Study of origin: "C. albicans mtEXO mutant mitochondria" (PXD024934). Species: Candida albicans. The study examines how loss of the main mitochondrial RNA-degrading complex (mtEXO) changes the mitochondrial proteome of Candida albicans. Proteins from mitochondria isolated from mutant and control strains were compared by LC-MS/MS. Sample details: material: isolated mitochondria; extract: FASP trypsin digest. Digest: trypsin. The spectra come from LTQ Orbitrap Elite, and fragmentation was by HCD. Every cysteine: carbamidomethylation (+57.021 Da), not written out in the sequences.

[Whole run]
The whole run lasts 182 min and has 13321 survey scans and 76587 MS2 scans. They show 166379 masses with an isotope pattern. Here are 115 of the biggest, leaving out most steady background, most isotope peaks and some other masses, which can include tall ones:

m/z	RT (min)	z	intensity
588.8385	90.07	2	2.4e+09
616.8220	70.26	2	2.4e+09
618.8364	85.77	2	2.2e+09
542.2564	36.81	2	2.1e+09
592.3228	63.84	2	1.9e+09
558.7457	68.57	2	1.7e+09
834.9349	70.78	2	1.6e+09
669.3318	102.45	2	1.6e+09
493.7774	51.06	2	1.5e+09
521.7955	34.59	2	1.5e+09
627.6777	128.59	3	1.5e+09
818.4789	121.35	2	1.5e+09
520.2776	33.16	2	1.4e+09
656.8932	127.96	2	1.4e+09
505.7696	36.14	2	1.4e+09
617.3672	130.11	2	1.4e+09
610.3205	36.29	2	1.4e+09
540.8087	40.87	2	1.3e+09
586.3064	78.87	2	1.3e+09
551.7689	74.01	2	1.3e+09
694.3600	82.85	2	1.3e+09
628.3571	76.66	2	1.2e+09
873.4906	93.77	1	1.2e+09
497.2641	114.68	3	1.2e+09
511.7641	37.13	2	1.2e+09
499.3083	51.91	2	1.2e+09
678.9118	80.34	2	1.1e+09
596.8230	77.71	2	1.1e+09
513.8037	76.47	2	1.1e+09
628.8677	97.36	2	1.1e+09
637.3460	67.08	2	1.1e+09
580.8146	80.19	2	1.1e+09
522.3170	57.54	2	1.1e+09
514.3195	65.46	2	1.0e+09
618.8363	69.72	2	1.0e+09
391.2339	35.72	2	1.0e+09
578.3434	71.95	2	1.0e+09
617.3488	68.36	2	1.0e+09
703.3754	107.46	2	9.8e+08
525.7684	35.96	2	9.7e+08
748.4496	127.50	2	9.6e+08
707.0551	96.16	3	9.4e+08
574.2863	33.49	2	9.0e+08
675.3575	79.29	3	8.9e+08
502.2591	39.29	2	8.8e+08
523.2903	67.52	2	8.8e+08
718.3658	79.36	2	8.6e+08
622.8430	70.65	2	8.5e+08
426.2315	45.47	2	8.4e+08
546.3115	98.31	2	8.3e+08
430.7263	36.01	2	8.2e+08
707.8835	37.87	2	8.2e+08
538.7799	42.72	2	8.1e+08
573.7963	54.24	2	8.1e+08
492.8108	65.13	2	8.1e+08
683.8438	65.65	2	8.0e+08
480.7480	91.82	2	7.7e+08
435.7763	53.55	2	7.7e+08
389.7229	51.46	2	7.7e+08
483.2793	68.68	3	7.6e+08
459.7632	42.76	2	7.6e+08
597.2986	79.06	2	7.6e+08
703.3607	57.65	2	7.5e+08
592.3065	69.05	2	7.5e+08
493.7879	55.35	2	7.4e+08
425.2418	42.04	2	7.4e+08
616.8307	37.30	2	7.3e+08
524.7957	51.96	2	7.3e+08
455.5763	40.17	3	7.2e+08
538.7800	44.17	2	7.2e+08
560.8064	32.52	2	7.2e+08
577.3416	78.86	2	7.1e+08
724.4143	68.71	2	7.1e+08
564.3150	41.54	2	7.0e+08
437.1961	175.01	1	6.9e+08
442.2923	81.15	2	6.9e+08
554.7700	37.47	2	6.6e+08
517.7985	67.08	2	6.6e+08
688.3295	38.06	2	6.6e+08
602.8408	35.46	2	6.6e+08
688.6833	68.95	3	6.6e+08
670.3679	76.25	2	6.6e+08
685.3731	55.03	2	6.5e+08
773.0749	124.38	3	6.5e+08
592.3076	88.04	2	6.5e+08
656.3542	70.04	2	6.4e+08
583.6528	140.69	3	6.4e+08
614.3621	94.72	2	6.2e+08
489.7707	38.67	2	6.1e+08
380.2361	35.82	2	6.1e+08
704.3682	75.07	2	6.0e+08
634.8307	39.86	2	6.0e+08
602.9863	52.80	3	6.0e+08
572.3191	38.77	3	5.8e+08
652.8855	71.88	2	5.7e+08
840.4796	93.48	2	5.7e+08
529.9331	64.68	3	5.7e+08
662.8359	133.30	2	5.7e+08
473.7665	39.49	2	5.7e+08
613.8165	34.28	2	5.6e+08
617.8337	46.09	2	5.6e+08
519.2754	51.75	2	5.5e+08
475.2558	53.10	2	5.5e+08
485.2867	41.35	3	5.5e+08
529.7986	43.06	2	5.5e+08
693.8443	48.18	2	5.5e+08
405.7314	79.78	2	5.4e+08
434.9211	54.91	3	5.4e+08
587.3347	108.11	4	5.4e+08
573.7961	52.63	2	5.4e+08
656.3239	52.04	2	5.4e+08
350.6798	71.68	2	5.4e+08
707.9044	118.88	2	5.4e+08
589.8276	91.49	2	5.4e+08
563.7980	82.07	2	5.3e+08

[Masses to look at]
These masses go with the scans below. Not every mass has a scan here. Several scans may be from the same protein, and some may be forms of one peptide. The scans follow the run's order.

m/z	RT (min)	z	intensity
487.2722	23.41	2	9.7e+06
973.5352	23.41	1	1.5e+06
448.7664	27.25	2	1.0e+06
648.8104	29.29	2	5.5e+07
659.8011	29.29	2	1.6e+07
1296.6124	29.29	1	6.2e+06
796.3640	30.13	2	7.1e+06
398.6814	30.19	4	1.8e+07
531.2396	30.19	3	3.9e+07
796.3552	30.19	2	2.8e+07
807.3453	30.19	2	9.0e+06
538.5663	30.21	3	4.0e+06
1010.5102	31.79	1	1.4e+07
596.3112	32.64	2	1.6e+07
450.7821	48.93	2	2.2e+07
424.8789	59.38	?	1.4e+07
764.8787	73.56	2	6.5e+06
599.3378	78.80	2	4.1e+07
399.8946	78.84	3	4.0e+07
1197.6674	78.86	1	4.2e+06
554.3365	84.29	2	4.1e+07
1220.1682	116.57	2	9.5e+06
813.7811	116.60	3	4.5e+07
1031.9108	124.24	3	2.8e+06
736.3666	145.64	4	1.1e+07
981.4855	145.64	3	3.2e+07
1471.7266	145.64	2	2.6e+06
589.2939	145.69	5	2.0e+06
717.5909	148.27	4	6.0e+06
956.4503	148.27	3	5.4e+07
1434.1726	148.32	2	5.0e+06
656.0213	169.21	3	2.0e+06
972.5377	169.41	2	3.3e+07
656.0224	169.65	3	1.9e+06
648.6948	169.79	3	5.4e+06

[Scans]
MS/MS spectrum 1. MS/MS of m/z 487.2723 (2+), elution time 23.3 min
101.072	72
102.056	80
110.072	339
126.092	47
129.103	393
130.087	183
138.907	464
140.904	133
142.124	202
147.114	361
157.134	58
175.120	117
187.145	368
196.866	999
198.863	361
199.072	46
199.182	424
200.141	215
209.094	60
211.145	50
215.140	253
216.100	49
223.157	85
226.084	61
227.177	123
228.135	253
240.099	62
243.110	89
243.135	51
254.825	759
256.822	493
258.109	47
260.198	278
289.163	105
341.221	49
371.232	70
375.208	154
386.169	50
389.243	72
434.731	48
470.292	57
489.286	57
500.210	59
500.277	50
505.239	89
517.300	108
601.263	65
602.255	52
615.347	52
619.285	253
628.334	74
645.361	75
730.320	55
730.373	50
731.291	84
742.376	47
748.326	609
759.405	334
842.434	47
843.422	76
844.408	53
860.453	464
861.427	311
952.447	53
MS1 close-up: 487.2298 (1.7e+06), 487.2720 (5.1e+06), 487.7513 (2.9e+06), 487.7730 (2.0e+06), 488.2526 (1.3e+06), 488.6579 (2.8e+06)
Peak assignments:
101.072	imm. Q
102.056	imm. E
129.103	y1-H2O+
130.087	y1-NH3+
147.114	y1+
187.145	a2+
215.140	b2+
260.198	y2+
371.232	y3-H2O+
386.169	internal QQE
389.243	y3+
500.210	internal NQQE
500.277	y4-NH3+
517.300	y4+
628.334	y5-NH3+
645.361	y5+
742.376	y6-NH3+
759.405	y6+
842.434	y7-H2O+
843.422	y7-NH3+
860.453	y7+
Putative peptide: ITNQQELK
ID confidence: 0.99
Looks chimeric with: ILENSEGGR (2+), giving y1+ 175.120, b2+ 227.177, y3+ 289.163, y5+ 505.239, y6+ 619.285, y7+ 748.326

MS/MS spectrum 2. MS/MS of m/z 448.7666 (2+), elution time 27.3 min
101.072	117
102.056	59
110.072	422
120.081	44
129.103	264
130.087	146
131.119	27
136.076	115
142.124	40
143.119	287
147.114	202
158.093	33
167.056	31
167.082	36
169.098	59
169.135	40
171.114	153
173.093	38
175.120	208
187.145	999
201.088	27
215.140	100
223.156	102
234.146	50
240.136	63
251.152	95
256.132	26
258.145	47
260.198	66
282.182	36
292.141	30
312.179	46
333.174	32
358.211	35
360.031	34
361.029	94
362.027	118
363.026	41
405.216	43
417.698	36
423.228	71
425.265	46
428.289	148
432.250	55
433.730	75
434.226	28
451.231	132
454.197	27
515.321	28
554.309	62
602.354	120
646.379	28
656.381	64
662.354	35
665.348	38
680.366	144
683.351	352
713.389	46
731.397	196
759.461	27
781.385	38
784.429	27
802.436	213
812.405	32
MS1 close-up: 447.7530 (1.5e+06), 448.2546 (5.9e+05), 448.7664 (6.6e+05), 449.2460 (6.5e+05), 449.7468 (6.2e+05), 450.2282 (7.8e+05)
Peak assignments:
110.072	imm. H
129.103	y1-H2O+
130.087	y1-NH3+
147.114	y1+
223.156	a2+
234.146	y2+
251.152	b2+
258.145	y5-H2O++
432.250	y4+
646.379	y6+
759.461	y7+
Putative peptide: HLLTPTSK
ID confidence: 0.95

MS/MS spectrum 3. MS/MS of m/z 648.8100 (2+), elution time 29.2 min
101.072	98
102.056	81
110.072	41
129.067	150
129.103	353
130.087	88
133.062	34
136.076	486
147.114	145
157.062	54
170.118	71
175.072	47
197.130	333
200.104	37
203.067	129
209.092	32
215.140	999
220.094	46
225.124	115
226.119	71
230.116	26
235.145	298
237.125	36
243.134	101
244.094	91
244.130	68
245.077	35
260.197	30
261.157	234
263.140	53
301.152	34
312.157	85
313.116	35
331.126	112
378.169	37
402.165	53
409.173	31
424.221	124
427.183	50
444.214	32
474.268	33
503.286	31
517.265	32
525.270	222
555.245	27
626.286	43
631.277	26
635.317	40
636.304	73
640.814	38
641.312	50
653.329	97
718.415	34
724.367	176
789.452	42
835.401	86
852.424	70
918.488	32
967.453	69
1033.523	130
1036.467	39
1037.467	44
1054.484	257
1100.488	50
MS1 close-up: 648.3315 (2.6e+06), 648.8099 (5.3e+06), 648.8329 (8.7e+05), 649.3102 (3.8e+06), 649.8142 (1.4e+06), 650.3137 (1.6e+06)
Peak assignments:
101.072	imm. Q
102.056	a1+
129.103	y1-H2O+
130.087	y1-NH3+
136.076	imm. Y
147.114	y1+
175.072	internal SD-CO
200.104	internal QA
203.067	internal SD
215.140	a2+
225.124	b2-H2O+
230.116	internal QT
243.134	b2+
244.094	internal DQ
244.130	y2-NH3+
261.157	y2+
301.152	internal AQT
312.157	b3-H2O+
313.116	internal SDQ-H2O
331.126	internal SDQ
402.165	internal SDQA
424.221	y3+
427.183	b4-H2O+
444.214	internal ISDQ
525.270	y4+
555.245	b5-H2O+
626.286	b6-H2O+
635.317	y5-H2O+
636.304	y5-NH3+
653.329	y5+
724.367	y6+
835.401	y7-NH3+
852.424	y7+
967.453	y8+
1036.467	b9+
1037.467	y9-NH3+
1054.484	y9+
Putative peptide: EISDQAQTYNK
ID confidence: 0.99

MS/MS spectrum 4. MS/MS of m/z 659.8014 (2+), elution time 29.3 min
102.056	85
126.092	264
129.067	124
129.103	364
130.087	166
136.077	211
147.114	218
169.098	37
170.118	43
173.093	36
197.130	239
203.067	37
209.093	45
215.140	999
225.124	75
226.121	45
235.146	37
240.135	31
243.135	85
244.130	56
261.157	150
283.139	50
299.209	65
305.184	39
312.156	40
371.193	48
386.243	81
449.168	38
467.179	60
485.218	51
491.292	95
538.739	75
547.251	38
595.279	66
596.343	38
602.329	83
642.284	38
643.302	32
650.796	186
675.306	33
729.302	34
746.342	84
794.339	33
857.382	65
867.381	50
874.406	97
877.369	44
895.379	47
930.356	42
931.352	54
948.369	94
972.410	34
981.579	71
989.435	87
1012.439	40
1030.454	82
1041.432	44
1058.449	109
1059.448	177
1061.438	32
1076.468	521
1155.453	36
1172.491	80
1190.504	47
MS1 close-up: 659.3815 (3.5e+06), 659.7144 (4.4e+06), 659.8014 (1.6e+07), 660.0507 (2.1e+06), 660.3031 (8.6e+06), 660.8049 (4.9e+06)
Peak assignments: no assignments
Putative peptide: no confident match

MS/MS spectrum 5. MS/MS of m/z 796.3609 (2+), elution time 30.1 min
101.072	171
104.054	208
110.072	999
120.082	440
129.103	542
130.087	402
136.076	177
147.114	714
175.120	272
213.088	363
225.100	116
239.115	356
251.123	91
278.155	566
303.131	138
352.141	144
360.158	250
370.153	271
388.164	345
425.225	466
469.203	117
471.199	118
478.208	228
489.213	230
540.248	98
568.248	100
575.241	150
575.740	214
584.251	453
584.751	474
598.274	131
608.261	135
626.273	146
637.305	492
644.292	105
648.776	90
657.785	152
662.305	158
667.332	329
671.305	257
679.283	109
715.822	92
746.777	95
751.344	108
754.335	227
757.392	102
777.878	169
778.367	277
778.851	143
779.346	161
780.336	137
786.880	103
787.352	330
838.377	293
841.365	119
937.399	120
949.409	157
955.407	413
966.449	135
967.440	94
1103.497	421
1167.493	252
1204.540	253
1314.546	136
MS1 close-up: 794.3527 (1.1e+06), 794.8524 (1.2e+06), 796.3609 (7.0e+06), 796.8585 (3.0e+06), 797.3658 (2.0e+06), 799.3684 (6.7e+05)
Peak assignments:
101.072	imm. Q
104.054	imm. M
110.072	imm. H
120.082	imm. F
129.103	y1-H2O+
130.087	y1-NH3+
136.076	imm. Y
147.114	y1+
213.088	internal PD
225.100	internal SH
239.115	internal HT
278.155	y2+
360.158	internal PDF
370.153	b3-H2O+
388.164	b3+
425.225	y3+
469.203	b8-H2O++
471.199	b4-H2O+
478.208	b8++
489.213	b4+
540.248	y4+
575.241	b10-H2O++
575.740	b10-NH3++
584.251	b10++
584.751	b10++ iso1
598.274	a5+
608.261	b5-H2O+
626.273	b5+
637.305	y5+
648.776	b11-H2O++
657.785	b11++
662.305	y11-H2O++
671.305	y11++
751.344	y6+
754.335	b6+
787.352	precursor-H2O++
838.377	y7+
841.365	b7+
937.399	b8-H2O+
949.409	y8-NH3+
955.407	b8+
966.449	y8+
1103.497	y9+
1167.493	b10+
1204.540	y10+
1314.546	b11+
Putative peptide: YSHTHQSNPDFMK
ID confidence: 0.90

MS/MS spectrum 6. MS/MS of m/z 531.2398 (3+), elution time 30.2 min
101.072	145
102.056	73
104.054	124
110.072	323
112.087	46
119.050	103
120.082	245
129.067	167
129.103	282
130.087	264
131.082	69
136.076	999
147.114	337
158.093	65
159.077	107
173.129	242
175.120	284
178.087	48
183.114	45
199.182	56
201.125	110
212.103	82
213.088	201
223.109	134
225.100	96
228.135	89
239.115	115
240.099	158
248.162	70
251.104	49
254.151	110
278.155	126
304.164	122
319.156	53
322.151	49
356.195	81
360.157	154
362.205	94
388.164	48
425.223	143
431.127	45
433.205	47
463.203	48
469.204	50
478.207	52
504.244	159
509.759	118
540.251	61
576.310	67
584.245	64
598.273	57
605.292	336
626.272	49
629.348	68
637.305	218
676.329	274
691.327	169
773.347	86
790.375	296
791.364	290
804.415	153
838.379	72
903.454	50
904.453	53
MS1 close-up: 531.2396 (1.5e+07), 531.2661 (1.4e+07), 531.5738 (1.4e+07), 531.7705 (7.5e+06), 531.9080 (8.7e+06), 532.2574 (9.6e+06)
The same neutral mass as scan 5, at another charge and at about the same time. The peaks in common include that scan's b8++, b10++, y1+, y2+, y3+, y4+, y5+ and y7+.
Peak assignments:
101.072	imm. Q
104.054	imm. M
110.072	imm. H
120.082	imm. F
129.103	y1-H2O+
130.087	y1-NH3+
136.076	imm. Y
147.114	y1+
223.109	a2+
251.104	b2+
278.155	y2+
319.156	y5++
360.157	internal PDF
388.164	b3+
425.223	y3+
463.203	internal SHTH
469.204	b8-H2O++
478.207	b8++
540.251	y4+
584.245	b10++
598.273	a5+
626.272	b5+
637.305	y5+
838.379	y7+
Putative peptide: YSHTHQSNPDFMK
ID confidence: 0.99
Looks chimeric with: ASLNATAEER (2+), giving b2+ 159.077, y1+ 175.120, y2+ 304.164, y3+ 433.205, y4+ 504.244, y5+ 605.292, y6+ 676.329, y7+ 790.375, y8+ 903.454

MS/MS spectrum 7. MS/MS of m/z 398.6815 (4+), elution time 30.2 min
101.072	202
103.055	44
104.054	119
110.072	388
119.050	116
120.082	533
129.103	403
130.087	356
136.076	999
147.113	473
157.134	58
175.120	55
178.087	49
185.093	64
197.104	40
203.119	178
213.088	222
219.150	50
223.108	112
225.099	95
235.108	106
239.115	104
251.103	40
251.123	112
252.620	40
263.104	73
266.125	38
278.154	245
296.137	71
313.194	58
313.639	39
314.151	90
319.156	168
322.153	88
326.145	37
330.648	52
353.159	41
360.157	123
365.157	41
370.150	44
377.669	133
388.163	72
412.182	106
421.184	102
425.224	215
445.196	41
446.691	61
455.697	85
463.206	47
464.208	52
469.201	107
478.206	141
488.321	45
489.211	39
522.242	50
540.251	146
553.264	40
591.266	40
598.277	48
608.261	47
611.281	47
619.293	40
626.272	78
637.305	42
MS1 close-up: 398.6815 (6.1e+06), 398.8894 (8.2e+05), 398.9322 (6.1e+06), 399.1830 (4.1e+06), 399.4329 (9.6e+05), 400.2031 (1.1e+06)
The same neutral mass as scan 6, at another charge and at about the same time. Shared peaks include scan 6's b5+, b8++, y1+, y2+, y3+, y4+, y5+ and y5++.
Peak assignments:
101.072	imm. Q
104.054	imm. M
110.072	imm. H
120.082	imm. F
129.103	y1-H2O+
130.087	y1-NH3+
136.076	imm. Y
147.113	y1+
185.093	internal PD-CO
197.104	internal SH-CO
213.088	internal PD
223.108	a2+
225.099	internal SH
235.108	internal DF-CO
239.115	internal HT
251.103	b2+
263.104	internal DF
266.125	internal HQ
278.154	y2+
313.639	b5++
319.156	y5++
326.145	internal SHT
353.159	internal HQS
360.157	internal PDF
370.150	b3-H2O+
377.669	b6++
388.163	b3+
412.182	b7-H2O++
421.184	b7++
425.224	y3+
463.206	internal SHTH
469.201	b8-H2O++
478.206	b8++
489.211	b4+
522.242	y4-H2O+
540.251	y4+
598.277	a5+
608.261	b5-H2O+
619.293	y5-H2O+
626.272	b5+
637.305	y5+
Putative peptide: YSHTHQSNPDFMK
ID confidence: 0.99

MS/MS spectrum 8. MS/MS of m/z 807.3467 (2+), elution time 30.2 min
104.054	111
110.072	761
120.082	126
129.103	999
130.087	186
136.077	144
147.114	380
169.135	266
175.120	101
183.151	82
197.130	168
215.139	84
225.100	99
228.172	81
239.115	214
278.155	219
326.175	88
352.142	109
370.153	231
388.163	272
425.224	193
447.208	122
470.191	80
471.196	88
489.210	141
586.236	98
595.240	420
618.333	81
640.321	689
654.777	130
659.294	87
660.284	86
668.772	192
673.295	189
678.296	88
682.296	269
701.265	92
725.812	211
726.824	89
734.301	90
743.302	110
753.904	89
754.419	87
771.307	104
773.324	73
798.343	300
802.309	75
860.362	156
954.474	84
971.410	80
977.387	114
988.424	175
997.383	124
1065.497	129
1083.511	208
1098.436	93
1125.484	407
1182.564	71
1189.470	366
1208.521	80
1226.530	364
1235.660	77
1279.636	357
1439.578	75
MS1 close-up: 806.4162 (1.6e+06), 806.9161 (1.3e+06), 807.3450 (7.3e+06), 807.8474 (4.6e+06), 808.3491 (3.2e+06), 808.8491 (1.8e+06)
Against scan 5, this peptide measures about 21.97 Da heavier. Shared peaks include that scan's b3+, b4+, y1+, y2+ and y3+. Shifted by that mass, divided by the ion's charge: that scan's b10+ to 1189.470, b10++ to 595.240, b11++ to 668.772, y6+ to 773.324, y7+ to 860.362.
Peak assignments:
104.054	imm. M
110.072	imm. H
120.082	imm. F
129.103	y1-H2O+
130.087	y1-NH3+
136.077	imm. Y
147.114	y1+
225.100	internal SH
239.115	internal HT
278.155	y2+
370.153	b3-H2O+
388.163	b3+
425.224	y3+
471.196	b4-H2O+
489.210	b4+
586.236	b10-H2O++
595.240	b10++
659.294	y5+
668.772	b11++
673.295	y11-H2O++
682.296	y11++
725.812	y12++
734.301	b12++
773.324	y6+
798.343	precursor-H2O++
860.362	y7+
988.424	y8+
1125.484	y9+
1189.470	b10+
1208.521	y10-H2O+
1226.530	y10+
Putative peptide: YSHTHQSNPDFMK + a sodium ion in place of a proton (+21.982 Da) (site open)
ID confidence: 0.90

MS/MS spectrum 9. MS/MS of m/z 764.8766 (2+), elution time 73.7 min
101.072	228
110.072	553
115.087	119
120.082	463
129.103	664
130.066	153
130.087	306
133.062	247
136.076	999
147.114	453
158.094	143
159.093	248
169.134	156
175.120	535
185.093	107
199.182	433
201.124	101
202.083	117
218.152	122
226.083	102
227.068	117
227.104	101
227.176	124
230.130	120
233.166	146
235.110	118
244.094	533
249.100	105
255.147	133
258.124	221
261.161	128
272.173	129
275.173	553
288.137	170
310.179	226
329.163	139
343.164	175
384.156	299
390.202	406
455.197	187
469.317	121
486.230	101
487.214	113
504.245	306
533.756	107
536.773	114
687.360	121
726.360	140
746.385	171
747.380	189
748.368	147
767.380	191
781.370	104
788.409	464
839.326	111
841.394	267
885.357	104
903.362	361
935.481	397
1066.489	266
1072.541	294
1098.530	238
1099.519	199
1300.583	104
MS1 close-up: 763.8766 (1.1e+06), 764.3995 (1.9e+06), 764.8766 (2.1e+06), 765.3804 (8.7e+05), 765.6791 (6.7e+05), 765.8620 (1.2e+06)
Peak assignments:
101.072	imm. Q
110.072	imm. H
120.082	imm. F
158.094	y1-NH3+
159.093	imm. W
175.120	y1+
230.130	a2+
255.147	y2-NH3+
258.124	b2+
272.173	y2+
329.163	b3+
536.773	y8++
687.360	y5+
788.409	y6+
935.481	y7+
1072.541	y8+
Putative peptide: WAAQHFTWTQPR
ID confidence: 0.99

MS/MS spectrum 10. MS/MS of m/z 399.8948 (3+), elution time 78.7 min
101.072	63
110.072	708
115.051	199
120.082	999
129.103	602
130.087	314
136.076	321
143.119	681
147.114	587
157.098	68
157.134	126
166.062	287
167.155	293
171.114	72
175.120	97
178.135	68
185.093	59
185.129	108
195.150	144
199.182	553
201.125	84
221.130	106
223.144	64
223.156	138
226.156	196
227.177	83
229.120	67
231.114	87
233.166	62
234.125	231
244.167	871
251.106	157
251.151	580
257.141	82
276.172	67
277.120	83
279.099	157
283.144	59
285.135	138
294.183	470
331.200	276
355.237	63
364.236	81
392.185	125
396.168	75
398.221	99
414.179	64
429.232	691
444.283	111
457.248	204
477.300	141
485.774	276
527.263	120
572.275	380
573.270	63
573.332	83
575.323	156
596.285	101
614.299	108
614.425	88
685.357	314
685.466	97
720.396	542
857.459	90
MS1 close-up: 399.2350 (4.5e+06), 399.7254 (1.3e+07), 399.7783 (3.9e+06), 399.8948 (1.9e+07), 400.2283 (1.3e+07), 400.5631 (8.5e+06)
Peak assignments:
110.072	imm. H
115.051	b2+
120.082	imm. F
129.103	y1-H2O+
130.087	y1-NH3+
143.119	internal GI-CO
147.114	y1+
157.098	y3-H2O++
171.114	internal GI
185.093	internal SP
199.182	internal IL-CO
201.125	internal IS
223.156	internal LH-CO
226.156	y2-H2O+
227.177	internal IL
244.167	y2+
251.151	internal LH
257.141	internal HF-CO
277.120	internal FE
285.135	internal HF
331.200	y3+
364.236	internal ILH
396.168	internal HFE-H2O
398.221	internal LHF
414.179	internal HFE
429.232	y7++
444.283	y4+
485.774	y8++
527.263	internal LHFE
573.332	y5+
720.396	y6+
857.459	y7+
Putative peptide: GGILHFEISPK
ID confidence: 0.99

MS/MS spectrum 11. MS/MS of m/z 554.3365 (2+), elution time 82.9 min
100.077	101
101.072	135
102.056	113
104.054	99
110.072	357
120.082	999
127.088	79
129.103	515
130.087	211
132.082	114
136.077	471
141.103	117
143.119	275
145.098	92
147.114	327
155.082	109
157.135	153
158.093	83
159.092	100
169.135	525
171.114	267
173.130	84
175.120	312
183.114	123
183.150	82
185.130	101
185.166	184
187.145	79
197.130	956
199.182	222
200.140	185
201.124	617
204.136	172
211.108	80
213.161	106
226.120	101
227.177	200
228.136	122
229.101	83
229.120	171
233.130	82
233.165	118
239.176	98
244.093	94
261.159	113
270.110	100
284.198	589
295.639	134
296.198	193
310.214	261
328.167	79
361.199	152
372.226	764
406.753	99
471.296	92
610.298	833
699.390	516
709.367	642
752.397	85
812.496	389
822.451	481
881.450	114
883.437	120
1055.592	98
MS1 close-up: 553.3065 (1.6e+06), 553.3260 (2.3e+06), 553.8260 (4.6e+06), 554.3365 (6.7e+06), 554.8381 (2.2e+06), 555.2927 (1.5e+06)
Peak assignments:
104.054	imm. M
129.103	y1-H2O+
130.087	y1-NH3+
147.114	y1+
169.135	a2+
197.130	b2+
204.136	y2+
226.120	internal PAG
296.198	b3+
310.214	internal PVL
372.226	y4+
471.296	y5+
699.390	y7+
Putative peptide: VPVLPMVPAGK
ID confidence: 0.99

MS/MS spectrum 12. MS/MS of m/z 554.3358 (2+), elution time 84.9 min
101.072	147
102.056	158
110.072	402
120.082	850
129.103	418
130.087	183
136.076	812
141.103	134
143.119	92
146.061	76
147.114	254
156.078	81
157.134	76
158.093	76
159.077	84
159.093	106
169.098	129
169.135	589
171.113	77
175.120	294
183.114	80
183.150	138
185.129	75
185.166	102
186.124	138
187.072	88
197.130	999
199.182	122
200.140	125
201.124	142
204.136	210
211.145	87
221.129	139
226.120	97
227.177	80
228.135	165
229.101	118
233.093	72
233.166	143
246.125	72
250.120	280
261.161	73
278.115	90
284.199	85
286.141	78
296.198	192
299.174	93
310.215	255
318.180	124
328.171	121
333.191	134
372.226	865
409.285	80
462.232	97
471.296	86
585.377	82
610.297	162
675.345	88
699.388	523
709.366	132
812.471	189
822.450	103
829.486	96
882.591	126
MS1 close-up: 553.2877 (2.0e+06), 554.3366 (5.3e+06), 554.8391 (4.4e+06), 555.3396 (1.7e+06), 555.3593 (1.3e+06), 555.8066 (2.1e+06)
Same precursor as scan 11, but 2 min later. Shared peaks include scan 11's b2+, b3+, y1+, y2+, y4+, y5+ and y7+.
Peak assignments:
129.103	y1-H2O+
130.087	y1-NH3+
147.114	y1+
169.135	a2+
186.124	y2-H2O+
197.130	b2+
204.136	y2+
226.120	internal PAG
296.198	b3+
310.215	internal PVL
328.171	internal PMV
372.226	y4+
409.285	b4+
471.296	y5+
699.388	y7+
812.471	y8+
Putative peptide: VPVLPMVPAGK
ID confidence: 0.99

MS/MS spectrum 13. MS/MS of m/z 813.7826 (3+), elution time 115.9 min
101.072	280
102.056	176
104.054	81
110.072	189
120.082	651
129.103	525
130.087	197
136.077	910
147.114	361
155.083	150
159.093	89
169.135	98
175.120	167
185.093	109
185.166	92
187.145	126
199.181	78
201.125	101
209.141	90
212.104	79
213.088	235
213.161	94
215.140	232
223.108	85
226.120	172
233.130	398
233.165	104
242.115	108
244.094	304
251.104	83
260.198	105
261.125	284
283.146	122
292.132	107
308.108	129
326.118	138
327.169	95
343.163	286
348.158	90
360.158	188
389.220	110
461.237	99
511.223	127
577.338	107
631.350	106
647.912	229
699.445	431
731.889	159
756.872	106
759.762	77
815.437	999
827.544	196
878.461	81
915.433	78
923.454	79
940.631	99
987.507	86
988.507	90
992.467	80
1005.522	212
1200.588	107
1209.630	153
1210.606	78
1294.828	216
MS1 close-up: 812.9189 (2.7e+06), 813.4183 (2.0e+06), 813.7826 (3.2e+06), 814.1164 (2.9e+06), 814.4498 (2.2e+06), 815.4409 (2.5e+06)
Peak assignments:
101.072	imm. Q
102.056	imm. E
129.103	y1-H2O+
130.087	y1-NH3+
136.077	imm. Y
147.114	y1+
187.145	y3++
233.130	a2+
242.115	internal PGS
260.198	y2+
261.125	b2+
327.169	internal PQT
343.163	internal TPGS
348.158	internal PYS
511.223	b4+
647.912	y12++
699.445	y6+
827.544	y7+
915.433	b7+
940.631	y8+
1294.828	y12+
Putative peptide: YPYSYQLETPGSLIKPQTLIK
ID confidence: 0.99

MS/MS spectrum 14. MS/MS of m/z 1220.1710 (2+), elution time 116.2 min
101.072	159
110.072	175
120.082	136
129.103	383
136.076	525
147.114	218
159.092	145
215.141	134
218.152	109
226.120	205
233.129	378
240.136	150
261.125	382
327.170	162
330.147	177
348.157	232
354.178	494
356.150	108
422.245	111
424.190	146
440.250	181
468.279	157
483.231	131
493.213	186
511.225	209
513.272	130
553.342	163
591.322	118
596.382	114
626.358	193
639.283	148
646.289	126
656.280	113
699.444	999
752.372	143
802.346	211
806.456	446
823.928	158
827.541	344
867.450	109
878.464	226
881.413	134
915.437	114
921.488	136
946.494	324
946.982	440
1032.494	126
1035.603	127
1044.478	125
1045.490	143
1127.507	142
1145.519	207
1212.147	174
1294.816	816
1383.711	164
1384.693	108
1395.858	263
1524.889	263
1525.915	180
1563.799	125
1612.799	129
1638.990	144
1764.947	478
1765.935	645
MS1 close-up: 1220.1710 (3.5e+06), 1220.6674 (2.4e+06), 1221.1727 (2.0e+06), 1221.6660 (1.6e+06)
The same neutral mass as scan 13, in a different charge state and at about the same time. Recurring here: scan 13's b2+, b4+, b7+, y1+, y6+, y7+ and y12+.
Peak assignments:
101.072	imm. Q
129.103	y1-H2O+
136.076	imm. Y
147.114	y1+
233.129	a2+
261.125	b2+
327.170	internal PQT
330.147	internal PYS-H2O
348.157	internal PYS
424.190	b3+
440.250	internal PQTL
483.231	a4+
493.213	b4-H2O+
511.225	b4+
553.342	internal PQTLI
596.382	internal PGSLIK
639.283	internal PYSYQ
656.280	b5-H2O+
699.444	y6+
802.346	b6+
827.541	y7+
915.437	b7+
1044.478	b8+
1045.490	b8+ iso1
1127.507	b9-H2O+
1145.519	b9+
1294.816	y12+
1395.858	y13+
1612.799	b14+
Putative peptide: YPYSYQLETPGSLIKPQTLIK
ID confidence: 0.98

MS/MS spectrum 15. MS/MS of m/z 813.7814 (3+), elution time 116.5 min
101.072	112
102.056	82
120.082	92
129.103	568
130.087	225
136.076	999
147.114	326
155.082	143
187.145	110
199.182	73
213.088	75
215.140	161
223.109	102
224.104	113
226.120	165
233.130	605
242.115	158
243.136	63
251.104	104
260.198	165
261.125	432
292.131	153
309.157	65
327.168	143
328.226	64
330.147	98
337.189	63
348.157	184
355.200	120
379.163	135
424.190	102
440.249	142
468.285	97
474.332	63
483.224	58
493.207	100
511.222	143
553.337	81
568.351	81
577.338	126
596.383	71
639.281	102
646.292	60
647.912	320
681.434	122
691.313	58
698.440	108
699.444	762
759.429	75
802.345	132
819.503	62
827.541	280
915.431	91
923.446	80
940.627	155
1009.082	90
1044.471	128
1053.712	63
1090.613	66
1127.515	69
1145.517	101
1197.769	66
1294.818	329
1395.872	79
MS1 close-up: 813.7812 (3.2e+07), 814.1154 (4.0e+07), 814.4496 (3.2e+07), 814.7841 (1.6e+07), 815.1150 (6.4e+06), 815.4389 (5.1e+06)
The same precursor as scan 13. Shared peaks include scan 13's y1+, y2+, y3++, y6+, y7+, y8+, y12+ and y12++.
Peak assignments:
101.072	imm. Q
102.056	imm. E
129.103	y1-H2O+
130.087	y1-NH3+
136.076	imm. Y
147.114	y1+
155.082	internal PG
187.145	y3++
215.140	internal TL
223.109	internal YS-CO
224.104	internal PGS-H2O
226.120	internal PQ
233.130	a2+
242.115	internal PGS
243.136	internal LE
251.104	internal YS
260.198	y2+
261.125	b2+
292.131	internal YQ
309.157	internal PQT-H2O
327.168	internal PQT
328.226	internal TLI
330.147	internal PYS-H2O
348.157	internal PYS
355.200	internal PGSL
379.163	internal SYQ
424.190	b3+
468.285	internal PGSLI
474.332	y4+
483.224	a4+
493.207	b4-H2O+
511.222	b4+
553.337	internal PQTLI
596.383	internal PGSLIK
639.281	internal PYSYQ
647.912	y12++
681.434	y6-H2O+
698.440	y13++
699.444	y6+
759.429	y20+++
802.345	b6+
819.503	y15++
827.541	y7+
915.431	b7+
940.627	y8+
1044.471	b8+
1053.712	y9+
1127.515	b9-H2O+
1145.517	b9+
1197.769	y11+
1294.818	y12+
1395.872	y13+
Putative peptide: YPYSYQLETPGSLIKPQTLIK
ID confidence: 0.98

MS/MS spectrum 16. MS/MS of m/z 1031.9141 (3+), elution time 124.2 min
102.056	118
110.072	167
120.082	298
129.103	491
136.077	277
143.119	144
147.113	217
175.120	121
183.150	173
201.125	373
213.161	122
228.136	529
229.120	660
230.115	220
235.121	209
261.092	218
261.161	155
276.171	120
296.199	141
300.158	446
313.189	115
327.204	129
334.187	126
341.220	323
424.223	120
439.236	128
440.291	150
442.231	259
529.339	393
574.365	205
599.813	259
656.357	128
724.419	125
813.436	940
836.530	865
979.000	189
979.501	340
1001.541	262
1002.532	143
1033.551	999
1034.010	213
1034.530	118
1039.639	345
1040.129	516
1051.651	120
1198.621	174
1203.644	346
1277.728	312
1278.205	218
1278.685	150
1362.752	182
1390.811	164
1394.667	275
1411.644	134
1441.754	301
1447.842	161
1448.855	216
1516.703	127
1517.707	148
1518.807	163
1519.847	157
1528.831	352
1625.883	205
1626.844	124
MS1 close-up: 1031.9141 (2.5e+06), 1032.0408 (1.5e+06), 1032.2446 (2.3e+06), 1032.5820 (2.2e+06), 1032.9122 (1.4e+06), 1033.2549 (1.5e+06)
Peak assignments:
102.056	imm. E
110.072	imm. H
129.103	y1-H2O+
147.113	y1+
201.125	a2+
229.120	b2+
300.158	b3+
313.189	internal SKP
334.187	internal PHV
442.231	internal ESKP
529.339	y5+
724.419	y14++
836.530	y8+
1039.639	y20++
1051.651	y10+
1390.811	y13+
1447.842	y14+
1448.855	y14+ iso1
Putative peptide: VEAAGLCLSDPHVLIAGPIESKPPIPLATK
ID confidence: 0.90

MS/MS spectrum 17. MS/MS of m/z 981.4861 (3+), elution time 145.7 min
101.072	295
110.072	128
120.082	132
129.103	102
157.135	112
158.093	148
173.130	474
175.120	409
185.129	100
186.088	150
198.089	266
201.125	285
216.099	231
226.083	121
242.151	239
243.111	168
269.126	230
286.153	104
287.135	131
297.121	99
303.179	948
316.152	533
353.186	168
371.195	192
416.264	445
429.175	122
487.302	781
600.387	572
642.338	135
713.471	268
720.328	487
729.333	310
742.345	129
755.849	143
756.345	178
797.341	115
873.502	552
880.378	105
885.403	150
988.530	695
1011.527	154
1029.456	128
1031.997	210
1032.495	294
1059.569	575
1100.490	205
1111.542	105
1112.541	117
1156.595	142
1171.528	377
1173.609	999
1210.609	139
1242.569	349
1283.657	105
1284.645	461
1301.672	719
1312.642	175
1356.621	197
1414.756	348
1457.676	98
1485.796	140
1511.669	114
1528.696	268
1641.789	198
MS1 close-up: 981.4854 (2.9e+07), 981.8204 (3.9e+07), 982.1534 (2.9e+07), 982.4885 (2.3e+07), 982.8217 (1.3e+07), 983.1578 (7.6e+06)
Peak assignments:
101.072	imm. Q
110.072	imm. H
157.135	internal AI-CO
158.093	y1-NH3+
173.130	a2+
175.120	y1+
185.129	internal AI
186.088	internal AN
198.089	internal NT-H2O
201.125	b2+
216.099	internal NT
242.151	internal IQ
243.111	internal QN
269.126	internal ANT-H2O
286.153	y3-NH3+
287.135	internal ANT
303.179	y3+
316.152	b3+
416.264	y4+
429.175	internal QNAD
487.302	y5+
600.387	y6+
642.338	y12-H2O++
713.471	y7+
720.328	b15-H2O++
729.333	b15++
755.849	b16-H2O++
756.345	b16-NH3++
873.502	y8+
885.403	b8+
988.530	y9+
1029.456	b10+
1059.569	y10+
1100.490	b11+
1156.595	y11-NH3+
1171.528	b12+
1173.609	y11+
1242.569	b13+
1283.657	y12-H2O+
1284.645	y12-NH3+
1301.672	y12+
1356.621	b14+
1414.756	y13+
1485.796	y14+
1511.669	b16-NH3+
1528.696	b16+
1641.789	b17+
Putative peptide: SLDMLGMHGSAAANTAIQNADCIIALGAR
ID confidence: 0.99

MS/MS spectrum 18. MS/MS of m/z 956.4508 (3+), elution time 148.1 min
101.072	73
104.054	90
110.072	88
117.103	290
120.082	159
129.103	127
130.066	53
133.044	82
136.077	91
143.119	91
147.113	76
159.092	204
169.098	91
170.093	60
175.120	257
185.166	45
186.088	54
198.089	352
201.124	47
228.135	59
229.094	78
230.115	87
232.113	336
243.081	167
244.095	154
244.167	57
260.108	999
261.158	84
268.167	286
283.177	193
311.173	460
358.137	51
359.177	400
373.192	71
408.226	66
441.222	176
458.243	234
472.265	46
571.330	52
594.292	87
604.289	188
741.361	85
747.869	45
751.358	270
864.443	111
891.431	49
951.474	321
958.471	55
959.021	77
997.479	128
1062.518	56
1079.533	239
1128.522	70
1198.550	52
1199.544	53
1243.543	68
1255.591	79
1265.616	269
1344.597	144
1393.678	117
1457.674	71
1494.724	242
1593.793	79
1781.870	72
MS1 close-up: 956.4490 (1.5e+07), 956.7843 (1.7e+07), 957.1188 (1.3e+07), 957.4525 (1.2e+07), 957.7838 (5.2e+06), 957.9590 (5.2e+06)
Peak assignments:
101.072	imm. Q
104.054	imm. M
110.072	imm. H
120.082	imm. F
133.044	imm. C(cam)
136.077	imm. Y
159.092	imm. W
175.120	y1+
186.088	internal QG
201.124	internal VT
228.135	internal LN
229.094	internal NN
230.115	internal TQ
232.113	a2+
244.095	internal NE
260.108	b2+
358.137	internal NNE
359.177	b3+
373.192	internal CVL
441.222	y3+
472.265	b4+
604.289	y4+
747.869	y11++
751.358	y5+
864.443	y6+
891.431	y14++
951.474	y7+
1062.518	y8-NH3+
1079.533	y8+
1198.550	y19++
1265.616	y9+
1393.678	y10+
1494.724	y11+
1593.793	y12+
1781.870	y14+
Putative peptide: VCVLNNEEQGMVTQWQSLFYEHR
ID confidence: 0.99

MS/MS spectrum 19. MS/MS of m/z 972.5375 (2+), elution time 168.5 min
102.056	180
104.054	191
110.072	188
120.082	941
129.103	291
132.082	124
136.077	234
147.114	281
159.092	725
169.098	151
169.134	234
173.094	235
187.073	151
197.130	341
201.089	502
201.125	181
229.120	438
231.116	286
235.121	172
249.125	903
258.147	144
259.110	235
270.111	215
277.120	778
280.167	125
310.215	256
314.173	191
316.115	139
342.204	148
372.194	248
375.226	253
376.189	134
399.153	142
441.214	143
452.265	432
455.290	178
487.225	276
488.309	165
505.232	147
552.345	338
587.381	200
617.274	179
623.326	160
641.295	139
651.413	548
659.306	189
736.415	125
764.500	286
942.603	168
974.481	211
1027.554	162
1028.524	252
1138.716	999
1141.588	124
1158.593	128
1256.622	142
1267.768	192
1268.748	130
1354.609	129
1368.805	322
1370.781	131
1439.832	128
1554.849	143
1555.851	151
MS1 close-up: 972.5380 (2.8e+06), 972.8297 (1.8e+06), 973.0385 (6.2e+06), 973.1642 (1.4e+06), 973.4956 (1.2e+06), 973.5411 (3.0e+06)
Peak assignments:
102.056	a1+
120.082	imm. F
129.103	y1-H2O+
147.114	y1+
169.134	internal PV-CO
173.094	internal AT
187.073	internal DA
197.130	internal PV
201.125	internal LD-CO
229.120	internal LD
249.125	a2+
258.147	y2-H2O+
259.110	b2-H2O+
277.120	b2+
310.215	internal PVL
342.204	internal LEV
372.194	b3-H2O+
375.226	y3+
376.189	internal FLD
455.290	internal VLLE
487.225	b4-H2O+
488.309	y4+
505.232	b4+
552.345	internal PVLLE
587.381	y5+
651.413	internal PVLLEV
659.306	b6-H2O+
1138.716	y10+
1267.768	y11+
1368.805	y12+
1439.832	y13+
Putative peptide: EFLDATEPVLLEVIVEK
ID confidence: 0.99

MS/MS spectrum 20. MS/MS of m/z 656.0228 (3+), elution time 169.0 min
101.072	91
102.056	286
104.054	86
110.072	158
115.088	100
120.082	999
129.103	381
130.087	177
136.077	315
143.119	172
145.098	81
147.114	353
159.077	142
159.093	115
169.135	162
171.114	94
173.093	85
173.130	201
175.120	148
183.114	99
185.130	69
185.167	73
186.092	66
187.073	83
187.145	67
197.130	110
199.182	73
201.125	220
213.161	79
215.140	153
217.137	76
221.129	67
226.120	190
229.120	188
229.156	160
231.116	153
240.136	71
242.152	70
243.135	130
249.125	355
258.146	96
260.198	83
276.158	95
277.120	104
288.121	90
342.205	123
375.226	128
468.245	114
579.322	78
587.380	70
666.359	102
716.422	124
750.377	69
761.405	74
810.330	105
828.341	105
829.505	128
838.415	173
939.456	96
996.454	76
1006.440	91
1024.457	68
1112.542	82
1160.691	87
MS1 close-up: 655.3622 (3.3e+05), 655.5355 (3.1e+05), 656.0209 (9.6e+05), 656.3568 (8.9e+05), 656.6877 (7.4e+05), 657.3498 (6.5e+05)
Against scan 19, the neutral mass is about 21.99 Da heavier. Recurring here: that scan's b2+, y1+, y3+ and y5+.
Peak assignments:
102.056	a1+
120.082	imm. F
129.103	y1-H2O+
130.087	y1-NH3+
147.114	y1+
249.125	a2+
258.146	y2-H2O+
276.158	y2+
277.120	b2+
342.205	internal LEV
375.226	y3+
587.380	y5+
716.422	y6+
810.330	b7-H2O+
828.341	b7+
829.505	y7+
1024.457	b9+
Putative peptide: EFLDATEPVLLEVIVEK, carrying a sodium ion in place of a proton (+21.982 Da) at an undetermined site
ID confidence: 0.90

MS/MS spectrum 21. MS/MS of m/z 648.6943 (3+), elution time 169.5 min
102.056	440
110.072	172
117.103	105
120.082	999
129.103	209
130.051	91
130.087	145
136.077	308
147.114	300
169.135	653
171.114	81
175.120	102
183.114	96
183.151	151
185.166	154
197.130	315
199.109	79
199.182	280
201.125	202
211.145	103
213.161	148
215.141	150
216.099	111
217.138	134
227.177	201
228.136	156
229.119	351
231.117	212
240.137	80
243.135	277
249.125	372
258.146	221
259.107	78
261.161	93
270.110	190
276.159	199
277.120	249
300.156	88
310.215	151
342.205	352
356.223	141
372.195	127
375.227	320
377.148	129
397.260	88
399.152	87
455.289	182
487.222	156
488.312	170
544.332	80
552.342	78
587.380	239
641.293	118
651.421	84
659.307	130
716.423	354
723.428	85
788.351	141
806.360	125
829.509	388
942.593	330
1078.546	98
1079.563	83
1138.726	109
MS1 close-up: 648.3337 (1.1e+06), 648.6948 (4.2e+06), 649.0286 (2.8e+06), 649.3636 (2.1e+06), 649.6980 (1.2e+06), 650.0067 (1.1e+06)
The same neutral mass as scan 19, in a different charge state. Shared peaks include that scan's b2+, y1+, y3+, y4+, y5+ and y10+.
Peak assignments:
102.056	a1+
120.082	imm. F
129.103	y1-H2O+
130.087	y1-NH3+
147.114	y1+
169.135	internal PV-CO
185.166	internal VL-CO
197.130	internal PV
199.182	internal LL-CO
201.125	internal LD-CO
213.161	internal VL
215.141	internal LE-CO
227.177	internal LL
229.119	internal LD
243.135	internal LE
249.125	a2+
258.146	y2-H2O+
259.107	b2-H2O+
261.161	internal FL
276.159	y2+
277.120	b2+
300.156	internal LDA
310.215	internal PVL
342.205	internal LEV
356.223	internal LLE
372.195	b3-H2O+
375.227	y3+
455.289	internal VLLE
487.222	b4-H2O+
488.312	y4+
552.342	internal PVLLE
587.380	y5+
659.307	b6-H2O+
716.423	y6+
788.351	b7-H2O+
806.360	b7+
829.509	y7+
942.593	y8+
1138.726	y10+
Putative peptide: EFLDATEPVLLEVIVEK
ID confidence: 0.99

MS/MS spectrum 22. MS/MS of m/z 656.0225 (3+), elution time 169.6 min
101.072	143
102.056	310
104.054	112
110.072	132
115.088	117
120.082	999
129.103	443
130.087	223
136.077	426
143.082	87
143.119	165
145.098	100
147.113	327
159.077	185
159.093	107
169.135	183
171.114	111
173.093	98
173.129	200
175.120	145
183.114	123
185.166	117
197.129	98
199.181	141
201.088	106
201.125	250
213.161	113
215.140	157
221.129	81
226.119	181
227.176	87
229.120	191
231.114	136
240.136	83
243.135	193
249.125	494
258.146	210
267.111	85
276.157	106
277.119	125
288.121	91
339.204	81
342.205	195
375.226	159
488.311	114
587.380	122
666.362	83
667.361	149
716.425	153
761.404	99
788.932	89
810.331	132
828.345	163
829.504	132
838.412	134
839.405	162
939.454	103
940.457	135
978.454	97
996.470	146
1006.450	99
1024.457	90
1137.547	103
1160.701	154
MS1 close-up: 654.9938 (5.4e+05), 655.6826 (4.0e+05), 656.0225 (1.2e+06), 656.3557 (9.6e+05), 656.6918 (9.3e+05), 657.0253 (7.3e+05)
The same precursor as scan 20. Shared peaks include that scan's b7+, b9+, y1+, y2+, y3+, y5+, y6+ and y7+.
Peak assignments:
102.056	a1+
120.082	imm. F
129.103	y1-H2O+
130.087	y1-NH3+
147.113	y1+
249.125	a2+
258.146	y2-H2O+
276.157	y2+
277.119	b2+
342.205	internal LEV
375.226	y3+
488.311	y4+
587.380	y5+
716.425	y6+
788.932	y14++
810.331	b7-H2O+
828.345	b7+
829.504	y7+
996.470	a9+
1006.450	b9-H2O+
1024.457	b9+
1137.547	b10+
Putative peptide: EFLDATEPVLLEVIVEK with a sodium ion in place of a proton (+21.982 Da) (unlocalised)
ID confidence: 0.90

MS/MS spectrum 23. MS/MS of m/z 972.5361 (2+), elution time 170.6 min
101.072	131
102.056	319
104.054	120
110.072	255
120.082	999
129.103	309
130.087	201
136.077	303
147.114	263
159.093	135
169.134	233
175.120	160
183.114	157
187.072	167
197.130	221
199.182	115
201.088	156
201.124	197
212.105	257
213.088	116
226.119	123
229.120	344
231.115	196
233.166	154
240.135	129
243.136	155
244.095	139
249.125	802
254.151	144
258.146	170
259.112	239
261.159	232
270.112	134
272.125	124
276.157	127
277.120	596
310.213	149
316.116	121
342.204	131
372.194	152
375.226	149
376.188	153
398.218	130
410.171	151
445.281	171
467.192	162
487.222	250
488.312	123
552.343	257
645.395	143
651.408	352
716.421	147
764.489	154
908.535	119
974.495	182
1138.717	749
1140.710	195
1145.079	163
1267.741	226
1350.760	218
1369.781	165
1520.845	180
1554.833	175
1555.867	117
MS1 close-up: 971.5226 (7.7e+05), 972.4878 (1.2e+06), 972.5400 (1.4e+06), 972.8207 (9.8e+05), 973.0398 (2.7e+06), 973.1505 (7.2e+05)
The same precursor as scan 19, but 2 min later. The peaks in common include scan 19's b2+, y1+, y3+, y4+ and y10+.
Peak assignments:
102.056	a1+
120.082	imm. F
129.103	y1-H2O+
130.087	y1-NH3+
147.114	y1+
169.134	internal PV-CO
187.072	internal DA
197.130	internal PV
201.124	internal LD-CO
229.120	internal LD
233.166	internal FL-CO
243.136	internal LE
249.125	a2+
258.146	y2-H2O+
259.112	b2-H2O+
261.159	internal FL
276.157	y2+
277.120	b2+
310.213	internal PVL
342.204	internal LEV
372.194	b3-H2O+
375.226	y3+
376.188	internal FLD
487.222	b4-H2O+
488.312	y4+
552.343	internal PVLLE
651.408	internal PVLLEV
716.421	y6+
1138.717	y10+
Putative peptide: EFLDATEPVLLEVIVEK
ID confidence: 0.99

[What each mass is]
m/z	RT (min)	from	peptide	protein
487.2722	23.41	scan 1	ITNQQELK	ILV2
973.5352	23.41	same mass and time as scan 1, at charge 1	ITNQQELK	ILV2
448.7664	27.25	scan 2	HLLTPTSK	Enoyl reductase (ER) domain-containing protein (A0A1D8PH67)
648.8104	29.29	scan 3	EISDQAQTYNK	ILV2
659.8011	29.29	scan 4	not assigned	-
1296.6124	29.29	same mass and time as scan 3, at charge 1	EISDQAQTYNK	ILV2
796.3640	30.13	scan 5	YSHTHQSNPDFMK	ILV2
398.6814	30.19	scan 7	YSHTHQSNPDFMK	ILV2
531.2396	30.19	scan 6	YSHTHQSNPDFMK	ILV2
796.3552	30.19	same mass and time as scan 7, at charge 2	YSHTHQSNPDFMK	ILV2
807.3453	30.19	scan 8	YSHTHQSNPDFMK and a sodium ion in place of a proton (+21.982 Da), position not fixed by the fragments	ILV2
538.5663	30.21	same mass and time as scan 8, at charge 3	YSHTHQSNPDFMK, carrying a sodium ion in place of a proton (+21.982 Da) at an undetermined site	ILV2
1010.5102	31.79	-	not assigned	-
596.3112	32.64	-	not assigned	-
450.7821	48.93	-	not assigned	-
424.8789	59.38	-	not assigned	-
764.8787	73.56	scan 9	WAAQHFTWTQPR	ILV2
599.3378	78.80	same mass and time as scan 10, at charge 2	GGILHFEISPK	ILV2
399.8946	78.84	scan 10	GGILHFEISPK	ILV2
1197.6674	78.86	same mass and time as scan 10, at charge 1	GGILHFEISPK	ILV2
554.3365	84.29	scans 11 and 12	VPVLPMVPAGK	ILV2
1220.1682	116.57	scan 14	YPYSYQLETPGSLIKPQTLIK	ILV2
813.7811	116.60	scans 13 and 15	YPYSYQLETPGSLIKPQTLIK	ILV2
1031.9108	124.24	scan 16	VEAAGLCLSDPHVLIAGPIESKPPIPLATK	Enoyl reductase (ER) domain-containing protein (A0A1D8PH67)
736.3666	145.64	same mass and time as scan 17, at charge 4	SLDMLGMHGSAAANTAIQNADCIIALGAR	ILV2
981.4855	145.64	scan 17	SLDMLGMHGSAAANTAIQNADCIIALGAR	ILV2
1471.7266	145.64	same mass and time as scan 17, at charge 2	SLDMLGMHGSAAANTAIQNADCIIALGAR	ILV2
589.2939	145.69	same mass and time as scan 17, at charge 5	SLDMLGMHGSAAANTAIQNADCIIALGAR	ILV2
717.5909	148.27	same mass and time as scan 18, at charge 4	VCVLNNEEQGMVTQWQSLFYEHR	ILV2
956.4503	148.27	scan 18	VCVLNNEEQGMVTQWQSLFYEHR	ILV2
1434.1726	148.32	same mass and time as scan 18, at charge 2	VCVLNNEEQGMVTQWQSLFYEHR	ILV2
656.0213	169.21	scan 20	EFLDATEPVLLEVIVEK with a sodium ion in place of a proton (+21.982 Da) (unlocalised)	ILV2
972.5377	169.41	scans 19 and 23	EFLDATEPVLLEVIVEK	ILV2
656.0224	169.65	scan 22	EFLDATEPVLLEVIVEK, carrying a sodium ion in place of a proton (+21.982 Da) at an undetermined site	ILV2
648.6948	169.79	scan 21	EFLDATEPVLLEVIVEK	ILV2

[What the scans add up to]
- Scans 1, 3, 5, 6, 7, 8, 9, 10, 11, 12, 13, 14, 15, 17, 18, 19, 20, 21, 22 and 23: 10 peptides of Acetolactate synthase (ILV2, A0A1D8PJF9). These scans cover residues 344-372, 397-407, 454-485, 499-510, 568-603, 615-622, 627-643 and 645-655 of its 683 residues.
- Scans 2 and 16: 2 peptides of Enoyl reductase (ER) domain-containing protein (CAALFM_C204480WA, A0A1D8PH67). These scans cover residues 36-65 and 175-182 of its 349 residues.